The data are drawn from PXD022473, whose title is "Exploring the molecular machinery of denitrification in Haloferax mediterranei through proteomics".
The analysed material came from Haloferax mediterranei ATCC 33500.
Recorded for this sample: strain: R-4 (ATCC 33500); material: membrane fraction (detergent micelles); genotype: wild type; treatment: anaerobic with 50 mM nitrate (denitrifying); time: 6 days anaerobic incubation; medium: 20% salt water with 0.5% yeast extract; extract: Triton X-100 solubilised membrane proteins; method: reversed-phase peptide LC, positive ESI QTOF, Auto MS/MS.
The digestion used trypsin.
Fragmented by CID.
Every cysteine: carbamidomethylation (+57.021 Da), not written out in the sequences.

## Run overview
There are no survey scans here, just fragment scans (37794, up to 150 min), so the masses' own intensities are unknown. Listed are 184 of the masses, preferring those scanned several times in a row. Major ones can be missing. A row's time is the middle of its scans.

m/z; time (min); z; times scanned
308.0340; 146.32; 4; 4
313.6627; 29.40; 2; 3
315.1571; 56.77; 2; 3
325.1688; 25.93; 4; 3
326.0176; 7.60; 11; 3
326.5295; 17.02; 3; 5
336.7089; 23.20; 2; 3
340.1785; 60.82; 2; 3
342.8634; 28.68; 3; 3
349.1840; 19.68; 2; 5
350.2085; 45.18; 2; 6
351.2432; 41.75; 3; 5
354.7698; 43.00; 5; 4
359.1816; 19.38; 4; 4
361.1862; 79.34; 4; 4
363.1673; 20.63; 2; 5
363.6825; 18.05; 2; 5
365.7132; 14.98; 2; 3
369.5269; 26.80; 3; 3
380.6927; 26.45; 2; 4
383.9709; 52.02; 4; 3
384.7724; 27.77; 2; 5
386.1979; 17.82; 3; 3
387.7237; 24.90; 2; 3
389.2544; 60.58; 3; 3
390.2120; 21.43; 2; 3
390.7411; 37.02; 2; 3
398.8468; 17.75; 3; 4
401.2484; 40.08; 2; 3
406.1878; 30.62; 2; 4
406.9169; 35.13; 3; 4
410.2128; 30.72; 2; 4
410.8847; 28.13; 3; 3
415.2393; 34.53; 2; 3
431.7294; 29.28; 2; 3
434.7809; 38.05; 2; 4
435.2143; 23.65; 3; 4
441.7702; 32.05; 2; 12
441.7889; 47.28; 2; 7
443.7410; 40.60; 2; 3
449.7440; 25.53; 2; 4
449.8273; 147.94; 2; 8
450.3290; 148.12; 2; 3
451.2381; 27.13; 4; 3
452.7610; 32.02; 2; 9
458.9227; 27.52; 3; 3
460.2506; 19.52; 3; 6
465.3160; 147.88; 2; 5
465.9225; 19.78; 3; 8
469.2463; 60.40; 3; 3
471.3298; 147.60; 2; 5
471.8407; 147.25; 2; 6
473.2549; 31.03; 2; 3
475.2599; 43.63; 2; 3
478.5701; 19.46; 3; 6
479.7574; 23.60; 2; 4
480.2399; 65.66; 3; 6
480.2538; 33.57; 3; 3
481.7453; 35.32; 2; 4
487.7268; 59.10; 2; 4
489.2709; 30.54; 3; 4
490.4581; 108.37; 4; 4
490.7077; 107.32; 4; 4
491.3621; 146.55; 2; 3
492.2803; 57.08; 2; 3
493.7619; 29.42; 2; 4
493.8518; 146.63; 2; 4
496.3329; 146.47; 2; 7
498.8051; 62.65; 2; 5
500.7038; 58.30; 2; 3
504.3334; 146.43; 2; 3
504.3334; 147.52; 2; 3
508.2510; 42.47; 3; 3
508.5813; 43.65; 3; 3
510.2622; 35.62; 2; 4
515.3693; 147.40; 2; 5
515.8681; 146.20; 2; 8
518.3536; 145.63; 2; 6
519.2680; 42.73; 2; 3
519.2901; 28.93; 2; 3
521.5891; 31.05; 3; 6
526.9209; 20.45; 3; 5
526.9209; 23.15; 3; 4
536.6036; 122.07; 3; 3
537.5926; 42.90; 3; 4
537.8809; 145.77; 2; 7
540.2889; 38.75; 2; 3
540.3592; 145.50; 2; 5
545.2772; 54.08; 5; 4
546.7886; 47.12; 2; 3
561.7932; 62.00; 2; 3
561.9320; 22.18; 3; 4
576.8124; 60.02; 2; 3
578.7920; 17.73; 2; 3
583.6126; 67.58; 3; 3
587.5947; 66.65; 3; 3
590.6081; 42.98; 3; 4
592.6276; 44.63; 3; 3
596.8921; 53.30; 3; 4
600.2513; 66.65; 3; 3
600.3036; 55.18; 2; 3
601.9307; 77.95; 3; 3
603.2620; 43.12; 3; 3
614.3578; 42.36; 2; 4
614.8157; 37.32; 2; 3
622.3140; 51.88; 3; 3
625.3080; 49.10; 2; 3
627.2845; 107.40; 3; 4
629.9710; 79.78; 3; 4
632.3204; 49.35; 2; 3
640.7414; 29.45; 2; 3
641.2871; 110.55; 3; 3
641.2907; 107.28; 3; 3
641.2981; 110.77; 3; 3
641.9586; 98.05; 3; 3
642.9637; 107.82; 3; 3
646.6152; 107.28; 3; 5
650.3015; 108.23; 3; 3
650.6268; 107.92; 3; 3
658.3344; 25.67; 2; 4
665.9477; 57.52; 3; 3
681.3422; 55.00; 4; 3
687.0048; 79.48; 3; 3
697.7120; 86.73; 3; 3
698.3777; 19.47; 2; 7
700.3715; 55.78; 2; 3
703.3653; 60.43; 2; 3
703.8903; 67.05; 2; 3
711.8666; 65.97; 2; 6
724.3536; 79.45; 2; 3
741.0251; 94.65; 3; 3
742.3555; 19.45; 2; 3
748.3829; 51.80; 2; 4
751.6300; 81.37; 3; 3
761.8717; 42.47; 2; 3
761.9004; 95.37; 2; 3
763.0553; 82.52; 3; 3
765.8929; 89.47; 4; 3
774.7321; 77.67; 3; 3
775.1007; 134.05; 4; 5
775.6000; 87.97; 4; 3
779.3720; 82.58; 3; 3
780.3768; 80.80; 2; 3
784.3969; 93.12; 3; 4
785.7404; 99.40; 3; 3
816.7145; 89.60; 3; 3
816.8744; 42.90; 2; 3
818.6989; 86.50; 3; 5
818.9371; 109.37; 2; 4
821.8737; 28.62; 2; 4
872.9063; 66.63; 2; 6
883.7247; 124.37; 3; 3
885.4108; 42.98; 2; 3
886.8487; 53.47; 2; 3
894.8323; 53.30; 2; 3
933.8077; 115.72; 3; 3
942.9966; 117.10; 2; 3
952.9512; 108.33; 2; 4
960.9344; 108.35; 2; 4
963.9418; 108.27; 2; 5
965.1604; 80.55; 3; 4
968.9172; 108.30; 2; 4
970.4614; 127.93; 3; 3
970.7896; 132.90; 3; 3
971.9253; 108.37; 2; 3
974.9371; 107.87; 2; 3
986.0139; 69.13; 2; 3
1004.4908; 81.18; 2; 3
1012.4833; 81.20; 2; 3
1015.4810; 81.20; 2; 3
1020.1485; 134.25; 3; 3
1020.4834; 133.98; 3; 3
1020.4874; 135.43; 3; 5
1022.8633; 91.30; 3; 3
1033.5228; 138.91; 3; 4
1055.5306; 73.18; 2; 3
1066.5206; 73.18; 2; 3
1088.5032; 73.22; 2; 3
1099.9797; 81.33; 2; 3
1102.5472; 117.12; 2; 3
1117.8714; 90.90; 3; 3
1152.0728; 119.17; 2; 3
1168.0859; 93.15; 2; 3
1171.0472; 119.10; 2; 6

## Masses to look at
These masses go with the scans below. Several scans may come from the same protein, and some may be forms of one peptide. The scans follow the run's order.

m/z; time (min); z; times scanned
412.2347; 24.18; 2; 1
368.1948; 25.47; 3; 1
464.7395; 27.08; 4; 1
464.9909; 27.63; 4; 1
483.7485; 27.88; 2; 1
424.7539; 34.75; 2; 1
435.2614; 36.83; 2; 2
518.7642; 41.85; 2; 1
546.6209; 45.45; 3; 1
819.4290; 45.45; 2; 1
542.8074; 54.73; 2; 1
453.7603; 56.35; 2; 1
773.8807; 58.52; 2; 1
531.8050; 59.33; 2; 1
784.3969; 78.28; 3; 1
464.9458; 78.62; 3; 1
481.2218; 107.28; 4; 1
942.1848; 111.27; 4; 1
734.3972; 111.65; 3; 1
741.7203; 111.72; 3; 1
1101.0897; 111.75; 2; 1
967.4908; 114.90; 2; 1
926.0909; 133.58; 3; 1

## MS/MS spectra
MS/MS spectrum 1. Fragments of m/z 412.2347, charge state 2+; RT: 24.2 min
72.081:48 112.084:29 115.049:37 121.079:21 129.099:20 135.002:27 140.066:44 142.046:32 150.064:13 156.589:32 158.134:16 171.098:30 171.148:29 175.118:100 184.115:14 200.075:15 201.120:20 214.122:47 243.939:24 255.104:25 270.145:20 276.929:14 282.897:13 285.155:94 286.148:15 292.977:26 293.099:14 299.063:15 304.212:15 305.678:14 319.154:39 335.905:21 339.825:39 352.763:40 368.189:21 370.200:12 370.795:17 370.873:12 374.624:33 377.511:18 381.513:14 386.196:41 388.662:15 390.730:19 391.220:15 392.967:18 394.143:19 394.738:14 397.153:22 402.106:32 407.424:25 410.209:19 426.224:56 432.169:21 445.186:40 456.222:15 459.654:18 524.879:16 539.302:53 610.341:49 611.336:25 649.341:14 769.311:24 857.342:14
Marked peaks: 175.118 (y1), 285.155 (b3), 426.224 (y4), 539.302 (y5), 610.341 (y6), 72.081 (immonium V), 214.122 (b2), 115.049 (b1), 649.341 (b7), 305.678 (y6²⁺)
Best candidate: [Carbamyl]-AVAIGGHR
Confidence: 85%

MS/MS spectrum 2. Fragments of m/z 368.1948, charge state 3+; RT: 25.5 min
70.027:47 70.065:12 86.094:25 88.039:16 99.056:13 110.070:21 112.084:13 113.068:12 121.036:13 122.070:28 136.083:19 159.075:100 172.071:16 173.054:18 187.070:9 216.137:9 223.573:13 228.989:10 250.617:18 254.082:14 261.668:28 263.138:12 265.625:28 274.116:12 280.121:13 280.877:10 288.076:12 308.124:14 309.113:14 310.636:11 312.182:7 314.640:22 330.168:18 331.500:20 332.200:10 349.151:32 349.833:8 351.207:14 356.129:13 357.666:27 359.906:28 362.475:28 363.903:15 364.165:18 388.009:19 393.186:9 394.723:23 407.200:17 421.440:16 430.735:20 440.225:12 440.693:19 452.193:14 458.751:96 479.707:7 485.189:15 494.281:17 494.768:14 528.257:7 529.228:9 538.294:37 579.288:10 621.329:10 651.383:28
Marked peaks: 159.075 (a2), 458.751 (y8²⁺), 538.294 (y4), 651.383 (y5), 86.094 (immonium L/I), 394.723 (y6²⁺), 110.070 (immonium H), 494.281 (y9²⁺), 88.039 (a1), 452.193 (b5), 187.070 (b2)
Best candidate: DAGAHIVYTR
Confidence: 99%

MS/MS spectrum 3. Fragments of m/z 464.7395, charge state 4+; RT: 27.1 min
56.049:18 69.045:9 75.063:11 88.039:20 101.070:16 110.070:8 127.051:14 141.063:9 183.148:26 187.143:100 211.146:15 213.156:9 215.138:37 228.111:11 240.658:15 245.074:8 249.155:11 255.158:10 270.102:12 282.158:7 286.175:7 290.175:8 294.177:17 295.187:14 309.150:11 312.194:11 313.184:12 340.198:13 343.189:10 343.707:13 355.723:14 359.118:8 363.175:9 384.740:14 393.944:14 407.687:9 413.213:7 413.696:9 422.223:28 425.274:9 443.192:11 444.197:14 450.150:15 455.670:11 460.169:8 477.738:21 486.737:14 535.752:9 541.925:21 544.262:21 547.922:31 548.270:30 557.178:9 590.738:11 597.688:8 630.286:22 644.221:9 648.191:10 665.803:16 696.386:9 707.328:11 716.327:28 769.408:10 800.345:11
Marked peaks: 187.143 (a2), 215.138 (b2), 547.922 (y16³⁺), 716.327 (y14²⁺), 422.223 (y8²⁺), 630.286 (y12²⁺), 477.738 (y9-H2O²⁺), 544.262 (y10²⁺), 88.039 (immonium D), 294.177 (b3-H2O), 665.803 (y13²⁺), 444.197 (y13³⁺), 486.737 (y9²⁺), 312.194 (b3), 707.328 (y14-H2O²⁺), 769.408 (b8), 343.189 (y6²⁺), 363.175 (y10³⁺), 425.274 (b4), 535.752 (y10-NH3²⁺), 245.074 (int DE), 359.118 (int AGDD), 110.070 (immonium H), 413.213 (y8-H2O²⁺), 286.175 (int ITA)
Best candidate: TIPITAGDDEGTSSAHRK
Confidence: 90%

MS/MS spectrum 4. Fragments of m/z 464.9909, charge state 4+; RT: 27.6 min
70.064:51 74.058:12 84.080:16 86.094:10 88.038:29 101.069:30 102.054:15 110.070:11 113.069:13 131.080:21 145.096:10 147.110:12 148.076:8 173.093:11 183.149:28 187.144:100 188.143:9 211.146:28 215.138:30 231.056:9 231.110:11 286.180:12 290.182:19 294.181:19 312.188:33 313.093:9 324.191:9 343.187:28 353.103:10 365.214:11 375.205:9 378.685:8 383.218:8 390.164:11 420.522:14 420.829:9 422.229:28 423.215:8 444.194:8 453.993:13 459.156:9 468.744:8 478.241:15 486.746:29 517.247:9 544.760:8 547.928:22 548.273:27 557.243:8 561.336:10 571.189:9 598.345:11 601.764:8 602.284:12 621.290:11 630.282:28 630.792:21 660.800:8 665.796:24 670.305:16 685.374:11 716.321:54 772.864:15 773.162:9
Marked peaks: 187.144 (a2), 716.321 (y14²⁺), 70.064 (immonium P), 312.188 (b3), 215.138 (b2), 88.038 (immonium D), 486.746 (y9²⁺), 630.282 (y12²⁺), 343.187 (y6²⁺), 422.229 (y8²⁺), 665.796 (y13²⁺), 547.928 (y16³⁺), 294.181 (b3-H2O), 84.080 (immonium K-NH3), 102.054 (immonium E), 478.241 (y9-NH3²⁺), 772.864 (y15²⁺), 420.522 (y12³⁺), 147.110 (y1), 286.180 (y2-NH3), 598.345 (y5), 110.070 (immonium H), 685.374 (y6), 86.094 (immonium L/I), 601.764 (y11²⁺), 444.194 (y13³⁺)
Best candidate: TIPITAGDDEGTSSAHRK isolated at M+1
Confidence: 90%

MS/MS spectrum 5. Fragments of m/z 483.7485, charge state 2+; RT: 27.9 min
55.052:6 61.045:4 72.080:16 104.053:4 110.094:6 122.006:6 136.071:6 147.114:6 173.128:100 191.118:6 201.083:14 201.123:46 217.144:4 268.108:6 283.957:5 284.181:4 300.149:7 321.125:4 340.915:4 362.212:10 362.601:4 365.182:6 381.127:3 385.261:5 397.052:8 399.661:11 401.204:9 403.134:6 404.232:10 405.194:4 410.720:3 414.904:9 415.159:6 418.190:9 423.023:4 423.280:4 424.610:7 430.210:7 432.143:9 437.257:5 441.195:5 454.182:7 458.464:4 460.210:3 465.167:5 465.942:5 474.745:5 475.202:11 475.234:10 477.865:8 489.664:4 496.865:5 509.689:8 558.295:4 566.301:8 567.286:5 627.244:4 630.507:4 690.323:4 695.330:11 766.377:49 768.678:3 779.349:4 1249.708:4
Marked peaks: 173.128 (a2), 766.377 (y6), 201.123 (b2), 72.080 (immonium V), 695.330 (y5), 475.234 (prec-NH3²⁺), 401.204 (b4), 566.301 (y4), 474.745 (prec-H2O²⁺), 437.257 (y3)
Best candidate: TVAEEVYR
Confidence: 95%

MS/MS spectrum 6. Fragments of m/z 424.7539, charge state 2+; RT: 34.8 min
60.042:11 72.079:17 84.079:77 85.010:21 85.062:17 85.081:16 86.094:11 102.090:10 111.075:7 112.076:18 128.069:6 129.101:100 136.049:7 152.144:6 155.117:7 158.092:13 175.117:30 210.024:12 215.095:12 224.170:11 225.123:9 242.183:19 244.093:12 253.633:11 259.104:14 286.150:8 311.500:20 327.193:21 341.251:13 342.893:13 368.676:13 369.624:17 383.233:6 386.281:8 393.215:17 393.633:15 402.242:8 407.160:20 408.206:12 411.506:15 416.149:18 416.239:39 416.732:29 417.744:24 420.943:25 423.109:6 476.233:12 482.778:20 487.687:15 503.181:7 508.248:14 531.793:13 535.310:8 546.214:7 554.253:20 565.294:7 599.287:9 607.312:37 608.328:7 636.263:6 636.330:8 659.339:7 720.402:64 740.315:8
Marked peaks: 84.079 (immonium K-NH3), 720.402 (y6), 416.239 (prec-NH3²⁺), 607.312 (y5), 175.117 (y1), 242.183 (b2), 72.079 (immonium V), 393.215 (y3), 508.248 (y4), 341.251 (b3), 158.092 (y1-NH3), 86.094 (immonium L/I), 224.170 (b2-H2O)
Best candidate: KLVDFAR
Confidence: 98%

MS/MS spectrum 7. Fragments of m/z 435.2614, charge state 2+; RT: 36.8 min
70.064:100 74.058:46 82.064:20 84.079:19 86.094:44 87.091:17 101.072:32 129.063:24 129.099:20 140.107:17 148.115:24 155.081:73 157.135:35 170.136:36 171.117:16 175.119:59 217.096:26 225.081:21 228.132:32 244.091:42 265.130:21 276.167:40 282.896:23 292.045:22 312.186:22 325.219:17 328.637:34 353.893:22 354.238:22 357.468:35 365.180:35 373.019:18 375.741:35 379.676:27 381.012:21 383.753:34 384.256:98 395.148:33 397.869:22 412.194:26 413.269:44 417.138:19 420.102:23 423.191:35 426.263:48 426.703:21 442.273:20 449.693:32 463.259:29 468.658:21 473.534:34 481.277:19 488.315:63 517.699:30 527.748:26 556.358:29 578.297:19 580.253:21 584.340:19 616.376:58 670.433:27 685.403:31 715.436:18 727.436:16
Marked peaks: 70.064 (immonium P), 155.081 (b2), 488.315 (y4), 175.119 (y1), 616.376 (y5), 426.263 (prec-H2O²⁺), 86.094 (immonium L/I), 276.167 (y2), 365.180 (b4-NH3), 101.072 (immonium Q), 463.259 (b5-H2O), 481.277 (b5), 715.436 (y6)
Best candidate: GPVQVLTR
Confidence: 90%

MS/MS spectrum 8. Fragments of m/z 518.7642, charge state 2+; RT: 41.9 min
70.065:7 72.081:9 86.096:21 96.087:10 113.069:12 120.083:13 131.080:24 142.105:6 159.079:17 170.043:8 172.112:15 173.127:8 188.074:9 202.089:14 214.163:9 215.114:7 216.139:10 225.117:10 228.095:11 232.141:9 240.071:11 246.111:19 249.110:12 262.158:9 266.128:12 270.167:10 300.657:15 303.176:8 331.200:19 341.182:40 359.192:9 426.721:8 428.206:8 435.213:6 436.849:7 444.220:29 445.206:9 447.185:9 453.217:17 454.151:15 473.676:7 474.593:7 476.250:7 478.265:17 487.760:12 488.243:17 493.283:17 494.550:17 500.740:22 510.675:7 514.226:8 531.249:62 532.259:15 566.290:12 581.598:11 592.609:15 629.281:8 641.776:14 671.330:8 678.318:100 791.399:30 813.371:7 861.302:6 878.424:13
Marked peaks: 678.318 (y6), 531.249 (y5), 341.182 (b4-H2O), 791.399 (y7), 444.220 (y4), 131.080 (a2), 86.096 (immonium L/I), 246.111 (b3), 488.243 (b5-H2O), 159.079 (b2), 120.083 (immonium F), 878.424 (y8), 266.128 (y5²⁺), 228.095 (b3-H2O), 232.141 (y2), 447.185 (int FSPD), 359.192 (b4), 514.226 (y5-NH3), 70.065 (immonium P), 215.114 (y2-NH3)
Best candidate: GTSLFSPDGR
Confidence: 90%

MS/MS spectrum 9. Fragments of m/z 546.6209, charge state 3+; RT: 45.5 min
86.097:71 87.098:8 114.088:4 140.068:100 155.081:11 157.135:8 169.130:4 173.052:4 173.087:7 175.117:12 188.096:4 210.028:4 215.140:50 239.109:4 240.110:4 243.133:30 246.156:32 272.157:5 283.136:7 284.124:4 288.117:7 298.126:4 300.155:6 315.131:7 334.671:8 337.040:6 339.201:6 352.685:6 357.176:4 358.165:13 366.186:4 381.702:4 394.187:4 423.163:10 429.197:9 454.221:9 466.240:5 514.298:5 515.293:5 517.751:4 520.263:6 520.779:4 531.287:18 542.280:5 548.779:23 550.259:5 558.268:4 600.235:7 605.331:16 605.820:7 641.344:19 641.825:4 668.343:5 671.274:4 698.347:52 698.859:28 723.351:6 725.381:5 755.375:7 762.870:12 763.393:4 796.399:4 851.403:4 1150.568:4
Marked peaks: 86.097 (immonium L/I), 698.347 (y15²⁺), 215.140 (a2), 246.156 (y2), 243.133 (b2), 548.779 (y12²⁺), 531.287 (y5), 605.331 (y13²⁺), 358.165 (b3), 175.117 (y1), 762.870 (y16²⁺), 429.197 (b4), 334.671 (y6²⁺), 723.351 (b16-H2O²⁺), 300.155 (int DAL), 520.263 (y11²⁺), 725.381 (y7), 542.280 (b5), 668.343 (y6), 357.176 (int DALG), 796.399 (y8)
Best candidate: LEDALGAATAGHVADAR
Confidence: 90%

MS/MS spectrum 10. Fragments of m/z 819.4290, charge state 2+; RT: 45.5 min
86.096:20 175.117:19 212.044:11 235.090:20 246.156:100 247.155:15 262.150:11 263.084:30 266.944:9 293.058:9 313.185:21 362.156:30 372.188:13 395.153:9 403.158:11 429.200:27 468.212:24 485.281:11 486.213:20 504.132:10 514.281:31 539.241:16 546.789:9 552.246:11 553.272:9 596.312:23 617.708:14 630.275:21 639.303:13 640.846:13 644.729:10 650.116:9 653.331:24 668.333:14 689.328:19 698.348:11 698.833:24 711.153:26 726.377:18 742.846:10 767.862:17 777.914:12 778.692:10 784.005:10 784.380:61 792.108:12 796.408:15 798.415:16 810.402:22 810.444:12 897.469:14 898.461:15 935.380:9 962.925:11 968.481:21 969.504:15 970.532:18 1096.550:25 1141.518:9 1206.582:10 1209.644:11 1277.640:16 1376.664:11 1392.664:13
The same neutral mass as scan 9, in a different charge state and at about the same time. Shared peaks include scan 9's b4, y1, y2, y8 and y15²⁺.
Marked peaks: 246.156 (y2), 429.200 (b4), 1096.550 (y12), 596.312 (y13-H2O²⁺), 810.402 (prec-H2O²⁺), 968.481 (y10), 313.185 (int ALGA), 86.096 (immonium L/I), 175.117 (y1), 1277.640 (b14), 796.408 (y8), 897.469 (y9), 1392.664 (b15), 640.846 (y14²⁺), 1209.644 (y13), 698.348 (y15²⁺)
Best candidate: LEDALGAATAGHVADAR
Confidence: 90%

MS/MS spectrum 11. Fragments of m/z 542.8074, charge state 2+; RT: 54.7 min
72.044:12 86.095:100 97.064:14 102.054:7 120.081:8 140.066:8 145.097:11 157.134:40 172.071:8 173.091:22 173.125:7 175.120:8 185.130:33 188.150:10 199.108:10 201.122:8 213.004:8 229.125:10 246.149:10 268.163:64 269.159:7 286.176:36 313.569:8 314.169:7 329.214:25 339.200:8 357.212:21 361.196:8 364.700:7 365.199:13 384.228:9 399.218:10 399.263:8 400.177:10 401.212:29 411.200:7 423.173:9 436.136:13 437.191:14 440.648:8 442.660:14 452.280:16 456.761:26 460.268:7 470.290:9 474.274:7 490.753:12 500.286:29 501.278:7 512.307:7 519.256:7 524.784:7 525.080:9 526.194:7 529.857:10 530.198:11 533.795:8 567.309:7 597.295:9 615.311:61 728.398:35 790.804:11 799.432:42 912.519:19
Marked peaks: 86.095 (immonium L/I), 268.163 (b3-H2O), 615.311 (y5), 799.432 (y7), 157.134 (int LA-CO), 286.176 (b3), 728.398 (y6), 185.130 (int LA), 500.286 (y4), 401.212 (y3), 456.761 (y8²⁺), 173.091 (b2), 357.212 (b4), 912.519 (y8), 452.280 (b5-H2O), 145.097 (a2), 470.290 (b5), 597.295 (y5-H2O), 175.120 (y1), 399.263 (int TLAL), 339.200 (b4-H2O), 533.795 (prec-H2O²⁺), 567.309 (b6-H2O), 102.054 (immonium E), 364.700 (y6²⁺)
Best candidate: ATLALDVPER
Confidence: 99%

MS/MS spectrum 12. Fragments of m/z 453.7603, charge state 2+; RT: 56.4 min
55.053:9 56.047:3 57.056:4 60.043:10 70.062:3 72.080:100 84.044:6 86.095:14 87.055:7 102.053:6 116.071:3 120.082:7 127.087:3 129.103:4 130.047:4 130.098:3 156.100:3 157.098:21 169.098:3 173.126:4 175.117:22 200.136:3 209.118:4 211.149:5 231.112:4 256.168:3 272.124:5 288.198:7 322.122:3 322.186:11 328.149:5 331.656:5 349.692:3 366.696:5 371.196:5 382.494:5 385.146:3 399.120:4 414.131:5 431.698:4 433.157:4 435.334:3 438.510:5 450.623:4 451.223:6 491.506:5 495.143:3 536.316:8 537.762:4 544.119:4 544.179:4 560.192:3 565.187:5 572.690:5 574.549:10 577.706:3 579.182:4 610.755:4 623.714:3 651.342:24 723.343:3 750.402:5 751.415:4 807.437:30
Marked peaks: 72.080 (immonium V), 807.437 (y7), 651.342 (y5), 175.117 (y1), 157.098 (b2), 86.095 (immonium L/I), 536.316 (y4), 288.198 (y2), 120.082 (immonium F), 371.196 (b4), 750.402 (y6), 366.696 (y6-H2O²⁺), 272.124 (int GVD), 129.103 (a2), 256.168 (b3)
Best candidate: VGVDTFIR
Confidence: 99%

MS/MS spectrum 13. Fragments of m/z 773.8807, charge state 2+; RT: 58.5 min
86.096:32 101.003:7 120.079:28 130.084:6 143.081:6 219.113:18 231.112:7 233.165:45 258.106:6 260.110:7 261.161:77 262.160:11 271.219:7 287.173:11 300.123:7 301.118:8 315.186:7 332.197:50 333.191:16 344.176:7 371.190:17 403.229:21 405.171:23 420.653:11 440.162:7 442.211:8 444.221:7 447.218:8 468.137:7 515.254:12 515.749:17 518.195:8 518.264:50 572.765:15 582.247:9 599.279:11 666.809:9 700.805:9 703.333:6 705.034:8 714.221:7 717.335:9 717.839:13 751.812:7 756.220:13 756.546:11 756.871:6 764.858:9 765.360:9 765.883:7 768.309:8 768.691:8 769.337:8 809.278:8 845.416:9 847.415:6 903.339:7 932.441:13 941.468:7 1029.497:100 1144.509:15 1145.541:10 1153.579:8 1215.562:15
Marked peaks: 1029.497 (y9), 261.161 (b2), 518.264 (b5), 332.197 (b3), 233.165 (a2), 86.096 (immonium L/I), 120.079 (immonium F), 403.229 (b4), 219.113 (int FA), 333.191 (y2), 572.765 (y10²⁺), 1215.562 (y11), 1144.509 (y10), 932.441 (y8), 717.839 (y13²⁺ isotope), 515.254 (y9²⁺), 599.279 (y11-H2O²⁺), 845.416 (y7), 717.335 (y13²⁺), 765.360 (prec-NH3²⁺), 444.221 (y3-H2O), 143.081 (int AA), 130.084 (y1-NH3), 258.106 (int QE)
Best candidate: LFAADPSGTPQEWK
Confidence: 99%

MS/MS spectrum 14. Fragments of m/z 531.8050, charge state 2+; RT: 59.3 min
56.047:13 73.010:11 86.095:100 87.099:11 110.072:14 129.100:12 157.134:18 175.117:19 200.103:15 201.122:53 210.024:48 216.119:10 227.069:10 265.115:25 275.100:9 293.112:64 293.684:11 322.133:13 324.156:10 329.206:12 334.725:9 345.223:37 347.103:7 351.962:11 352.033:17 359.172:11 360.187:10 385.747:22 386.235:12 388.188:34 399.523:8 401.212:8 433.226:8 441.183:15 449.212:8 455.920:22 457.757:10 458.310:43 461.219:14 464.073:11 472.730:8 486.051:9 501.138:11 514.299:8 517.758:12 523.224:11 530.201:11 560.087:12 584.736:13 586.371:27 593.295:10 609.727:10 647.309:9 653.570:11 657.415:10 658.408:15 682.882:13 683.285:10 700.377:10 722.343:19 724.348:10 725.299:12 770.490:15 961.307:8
Marked peaks: 86.095 (immonium L/I), 293.112 (b2), 458.310 (y4), 345.223 (y3), 388.188 (b3-H2O), 586.371 (y5), 265.115 (a2), 385.747 (y7²⁺), 175.117 (y1), 200.103 (int AQ), 770.490 (y7), 329.206 (y6²⁺), 293.684 (y5²⁺), 87.099 (immonium L/I isotope), 657.415 (y6), 700.377 (b6-H2O), 275.100 (b2-H2O)
Best candidate: EYLAQIGLR
Confidence: 99%

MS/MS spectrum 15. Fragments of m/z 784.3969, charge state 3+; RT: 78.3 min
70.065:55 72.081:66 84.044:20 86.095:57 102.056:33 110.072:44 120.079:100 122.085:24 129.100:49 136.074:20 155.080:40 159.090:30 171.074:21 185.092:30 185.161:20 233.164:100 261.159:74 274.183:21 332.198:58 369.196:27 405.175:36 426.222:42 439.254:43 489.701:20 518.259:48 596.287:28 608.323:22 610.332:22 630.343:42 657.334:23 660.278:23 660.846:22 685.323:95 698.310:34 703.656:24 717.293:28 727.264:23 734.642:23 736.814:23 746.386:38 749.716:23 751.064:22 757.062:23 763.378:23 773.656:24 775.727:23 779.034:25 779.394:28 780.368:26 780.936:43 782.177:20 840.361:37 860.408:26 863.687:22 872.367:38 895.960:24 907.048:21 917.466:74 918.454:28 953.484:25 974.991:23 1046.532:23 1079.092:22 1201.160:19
Marked peaks: none made
Best candidate: unknown

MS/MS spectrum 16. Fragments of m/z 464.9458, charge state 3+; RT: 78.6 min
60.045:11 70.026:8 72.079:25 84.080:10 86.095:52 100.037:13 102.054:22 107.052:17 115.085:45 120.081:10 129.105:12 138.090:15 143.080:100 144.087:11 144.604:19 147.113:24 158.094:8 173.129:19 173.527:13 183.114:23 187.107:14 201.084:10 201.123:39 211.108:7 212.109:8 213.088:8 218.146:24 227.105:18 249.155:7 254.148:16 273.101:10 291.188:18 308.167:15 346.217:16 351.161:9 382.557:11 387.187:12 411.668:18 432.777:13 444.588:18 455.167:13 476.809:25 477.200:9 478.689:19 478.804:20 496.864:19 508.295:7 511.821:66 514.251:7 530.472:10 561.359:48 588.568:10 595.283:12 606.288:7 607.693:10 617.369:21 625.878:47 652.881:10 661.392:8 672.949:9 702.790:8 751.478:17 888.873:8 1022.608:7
Marked peaks: 143.080 (b2), 511.821 (y10²⁺), 86.095 (immonium L/I), 561.359 (y11²⁺), 625.878 (y12²⁺), 115.085 (a2), 201.123 (y2-NH3), 72.079 (immonium V), 147.113 (y1), 218.146 (y2), 102.054 (immonium E), 617.369 (y12-NH3²⁺), 291.188 (y5²⁺), 751.478 (y7), 308.167 (int AVH), 432.777 (y8²⁺), 387.187 (int EVAS), 60.045 (immonium S), 84.080 (immonium K-NH3), 652.881 (y13-NH3²⁺), 661.392 (y13²⁺)
Best candidate: AAEVASLAVHLLAK
Confidence: 99%

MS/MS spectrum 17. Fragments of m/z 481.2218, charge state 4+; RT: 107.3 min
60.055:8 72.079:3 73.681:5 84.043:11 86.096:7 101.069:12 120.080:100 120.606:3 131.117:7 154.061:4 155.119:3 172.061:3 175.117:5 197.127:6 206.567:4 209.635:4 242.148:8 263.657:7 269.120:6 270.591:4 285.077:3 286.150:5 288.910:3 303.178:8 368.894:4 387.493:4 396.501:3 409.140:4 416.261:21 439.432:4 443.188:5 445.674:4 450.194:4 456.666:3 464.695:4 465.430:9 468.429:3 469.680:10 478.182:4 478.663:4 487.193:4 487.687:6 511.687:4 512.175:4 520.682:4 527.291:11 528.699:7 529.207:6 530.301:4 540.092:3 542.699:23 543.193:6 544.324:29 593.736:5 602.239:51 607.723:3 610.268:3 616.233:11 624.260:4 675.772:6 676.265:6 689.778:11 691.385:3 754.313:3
Marked peaks: none made
Best candidate: not identified

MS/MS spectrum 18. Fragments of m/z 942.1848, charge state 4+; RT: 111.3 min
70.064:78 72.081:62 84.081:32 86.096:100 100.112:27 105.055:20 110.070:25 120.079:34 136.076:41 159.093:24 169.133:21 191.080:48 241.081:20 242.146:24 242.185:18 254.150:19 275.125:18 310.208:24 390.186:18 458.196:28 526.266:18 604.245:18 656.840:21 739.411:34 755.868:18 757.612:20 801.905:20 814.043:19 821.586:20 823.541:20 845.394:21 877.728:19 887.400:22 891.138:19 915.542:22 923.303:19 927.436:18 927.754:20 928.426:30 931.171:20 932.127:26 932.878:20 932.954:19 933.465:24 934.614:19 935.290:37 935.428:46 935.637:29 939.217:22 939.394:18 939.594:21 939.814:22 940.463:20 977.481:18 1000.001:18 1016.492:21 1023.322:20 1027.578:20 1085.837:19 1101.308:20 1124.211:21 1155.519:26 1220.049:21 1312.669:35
Marked peaks: none made
Best candidate: not identified

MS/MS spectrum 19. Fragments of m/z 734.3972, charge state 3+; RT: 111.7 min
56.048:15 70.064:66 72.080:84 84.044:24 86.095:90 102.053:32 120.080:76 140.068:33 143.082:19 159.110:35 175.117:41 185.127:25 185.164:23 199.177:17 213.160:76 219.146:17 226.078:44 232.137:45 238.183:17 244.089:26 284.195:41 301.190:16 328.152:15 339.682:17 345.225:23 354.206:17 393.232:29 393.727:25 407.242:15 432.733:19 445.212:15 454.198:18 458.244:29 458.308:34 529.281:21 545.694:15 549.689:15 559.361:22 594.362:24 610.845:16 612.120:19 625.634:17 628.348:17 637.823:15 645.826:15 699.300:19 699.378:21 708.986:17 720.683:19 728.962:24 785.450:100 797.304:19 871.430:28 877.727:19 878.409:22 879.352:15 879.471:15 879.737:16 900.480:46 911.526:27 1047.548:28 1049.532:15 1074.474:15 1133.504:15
Marked peaks: 785.450 (y7), 86.095 (immonium L/I), 72.080 (immonium V), 213.160 (b2), 120.080 (immonium F), 70.064 (immonium P), 900.480 (y8), 232.137 (y2), 175.117 (y1), 284.195 (b3), 458.308 (y4), 102.053 (immonium E), 393.232 (y7²⁺), 1047.548 (y9), 911.526 (b10), 185.127 (int LA), 84.044 (immonium E-H2O), 594.362 (b7), 185.164 (a2), 345.225 (y3), 559.361 (y5), 529.281 (int PGGVFA), 645.826 (y11²⁺), 328.152 (int PET)
Best candidate: VLAPGGVFAVNEFDPETLLGR
Confidence: 99%

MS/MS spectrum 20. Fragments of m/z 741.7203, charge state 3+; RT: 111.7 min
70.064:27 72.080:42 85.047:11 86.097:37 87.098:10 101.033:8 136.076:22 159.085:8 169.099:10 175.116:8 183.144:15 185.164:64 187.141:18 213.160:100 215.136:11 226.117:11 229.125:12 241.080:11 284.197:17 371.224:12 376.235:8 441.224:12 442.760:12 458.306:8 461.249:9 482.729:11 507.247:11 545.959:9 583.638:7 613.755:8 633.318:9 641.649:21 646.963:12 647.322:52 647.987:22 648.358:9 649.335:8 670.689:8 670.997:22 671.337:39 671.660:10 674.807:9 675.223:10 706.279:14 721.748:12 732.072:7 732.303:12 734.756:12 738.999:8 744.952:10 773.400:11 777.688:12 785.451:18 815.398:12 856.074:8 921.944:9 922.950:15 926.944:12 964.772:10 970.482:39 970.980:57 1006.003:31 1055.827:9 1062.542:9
Marked peaks: 213.160 (b2), 185.164 (a2), 970.980 (y18²⁺ isotope), 647.322 (y18³⁺), 72.080 (immonium V), 970.482 (y18²⁺), 671.337 (y19³⁺ isotope), 86.097 (immonium L/I), 1006.003 (y19²⁺), 70.064 (immonium P), 670.997 (y19³⁺), 785.451 (y7), 284.197 (b3), 815.398 (y14²⁺), 226.117 (int APG), 1062.542 (y20²⁺), 921.944 (y17²⁺), 175.116 (y1), 458.306 (y4)
Best candidate: VLAPGGVFAVNEFDPETLLGR plus a sodium ion in place of a proton (+21.982 Da), site not determined
Confidence: 40%

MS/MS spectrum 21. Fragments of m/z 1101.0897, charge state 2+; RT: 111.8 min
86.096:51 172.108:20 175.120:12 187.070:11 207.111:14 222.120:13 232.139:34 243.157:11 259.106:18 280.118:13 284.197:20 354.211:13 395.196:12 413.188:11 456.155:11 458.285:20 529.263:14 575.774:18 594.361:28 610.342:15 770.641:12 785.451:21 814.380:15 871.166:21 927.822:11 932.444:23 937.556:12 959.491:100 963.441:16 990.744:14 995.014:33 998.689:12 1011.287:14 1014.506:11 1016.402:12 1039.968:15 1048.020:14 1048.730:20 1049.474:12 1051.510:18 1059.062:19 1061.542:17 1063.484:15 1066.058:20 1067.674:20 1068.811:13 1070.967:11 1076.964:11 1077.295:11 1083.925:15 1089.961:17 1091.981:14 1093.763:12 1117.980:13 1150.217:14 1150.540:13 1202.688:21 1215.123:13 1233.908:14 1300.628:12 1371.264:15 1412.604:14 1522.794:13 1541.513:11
The same neutral mass as scan 19, at another charge and at about the same time. Shared peaks include scan 19's b3, b7, y1, y2 and y7.
Marked peaks: 959.491 (y18²⁺), 86.096 (immonium L/I), 232.139 (y2), 995.014 (y19²⁺), 594.361 (b7), 785.451 (y7), 284.197 (b3), 175.120 (y1)
Best candidate: VLAPGGVFAVNEFDPETLLGR
Confidence: 90%

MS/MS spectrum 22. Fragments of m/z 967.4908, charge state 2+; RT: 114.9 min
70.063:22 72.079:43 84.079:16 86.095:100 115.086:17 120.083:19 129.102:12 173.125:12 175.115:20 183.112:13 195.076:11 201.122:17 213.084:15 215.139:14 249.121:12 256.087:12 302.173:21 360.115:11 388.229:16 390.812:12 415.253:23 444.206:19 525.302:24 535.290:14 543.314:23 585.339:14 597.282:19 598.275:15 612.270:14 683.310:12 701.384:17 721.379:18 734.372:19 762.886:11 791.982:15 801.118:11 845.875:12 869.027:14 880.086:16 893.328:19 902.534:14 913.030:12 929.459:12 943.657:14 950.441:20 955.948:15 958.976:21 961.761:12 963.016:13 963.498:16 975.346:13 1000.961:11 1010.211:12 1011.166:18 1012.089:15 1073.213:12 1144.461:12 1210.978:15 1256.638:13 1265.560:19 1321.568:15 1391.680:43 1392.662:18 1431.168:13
Marked peaks: 86.095 (immonium L/I), 72.079 (immonium V), 1391.680 (y11), 525.302 (b5-H2O), 543.314 (b5), 415.253 (b4), 70.063 (immonium P), 958.976 (prec-NH3²⁺), 120.083 (immonium F), 721.379 (y5), 201.122 (b2), 963.498 (y7), 388.229 (y3), 535.290 (y4), 183.112 (b2-H2O), 173.125 (a2)
Best candidate: LSLTQPEMALEWFVNR
Confidence: 90%

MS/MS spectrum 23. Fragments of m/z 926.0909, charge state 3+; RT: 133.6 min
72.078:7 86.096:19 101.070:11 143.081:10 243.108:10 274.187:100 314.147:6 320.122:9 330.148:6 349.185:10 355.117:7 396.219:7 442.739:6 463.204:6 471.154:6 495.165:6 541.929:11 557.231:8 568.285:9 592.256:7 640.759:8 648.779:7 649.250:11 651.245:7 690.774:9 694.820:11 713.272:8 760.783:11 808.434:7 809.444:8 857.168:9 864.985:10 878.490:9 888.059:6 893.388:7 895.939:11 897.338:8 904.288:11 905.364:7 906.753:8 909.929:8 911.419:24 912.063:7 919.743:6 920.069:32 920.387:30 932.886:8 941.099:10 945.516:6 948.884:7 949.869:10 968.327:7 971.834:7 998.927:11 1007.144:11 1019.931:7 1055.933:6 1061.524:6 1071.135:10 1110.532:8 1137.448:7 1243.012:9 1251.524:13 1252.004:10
Marked peaks: none made
Best candidate: unidentified

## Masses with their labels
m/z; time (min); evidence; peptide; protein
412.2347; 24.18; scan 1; [Carbamyl]-AVAIGGHR; psmA
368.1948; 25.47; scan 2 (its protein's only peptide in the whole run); DAGAHIVYTR; Cysteine hydrolase (I3R5T4) (rests on one peptide)
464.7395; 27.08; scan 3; TIPITAGDDEGTSSAHRK; hsp20
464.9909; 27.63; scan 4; TIPITAGDDEGTSSAHRK isolated at M+1; hsp20
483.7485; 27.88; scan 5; TVAEEVYR; ubiE
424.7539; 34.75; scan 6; KLVDFAR; psmA
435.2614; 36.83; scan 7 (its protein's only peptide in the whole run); GPVQVLTR; rpoB' (rests on one peptide)
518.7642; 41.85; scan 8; GTSLFSPDGR; psmA
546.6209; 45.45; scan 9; LEDALGAATAGHVADAR; psmA
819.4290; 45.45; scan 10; LEDALGAATAGHVADAR; psmA
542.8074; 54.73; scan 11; ATLALDVPER; ubiE
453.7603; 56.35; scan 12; VGVDTFIR; udp
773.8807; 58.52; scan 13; LFAADPSGTPQEWK; psmA
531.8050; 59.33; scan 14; EYLAQIGLR; spoVK
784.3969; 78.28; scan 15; unknown; -
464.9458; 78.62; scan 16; AAEVASLAVHLLAK; udp
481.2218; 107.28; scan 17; unknown; -
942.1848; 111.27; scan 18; unknown; -
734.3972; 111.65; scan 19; VLAPGGVFAVNEFDPETLLGR; ubiE
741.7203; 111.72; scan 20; VLAPGGVFAVNEFDPETLLGR plus a sodium ion in place of a proton (+21.982 Da), site not determined (only a guess); ubiE, if the peptide is right
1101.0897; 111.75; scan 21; VLAPGGVFAVNEFDPETLLGR; ubiE
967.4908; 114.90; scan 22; LSLTQPEMALEWFVNR; spoVK
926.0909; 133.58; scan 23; unknown; -

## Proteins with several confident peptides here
- Scans 1, 6, 8, 9, 10 and 13: 5 peptides of Proteasome subunit alpha (psmA, I3R8M7). These scans cover residues 12-21, 71-94 and 149-170 of its 244 residues.
- Scans 5, 11, 19 and 21: 3 peptides of Menaquinone biosynthesis methyltransferase UbiE (ubiE, I3R8H9). These scans cover residues 53-62 and 114-142 of its 193 residues. Scan 20 may belong here too.
- Scans 12 and 16: 2 peptides of Nucleoside phosphorylase (udp, I3R534). These scans cover residues 88-95 and 239-252 of its 272 residues.
- Scans 14 and 22: 2 peptides of AAA ATPase (spoVK, I3R633). These scans cover residues 92-107 and 206-214 of its 469 residues.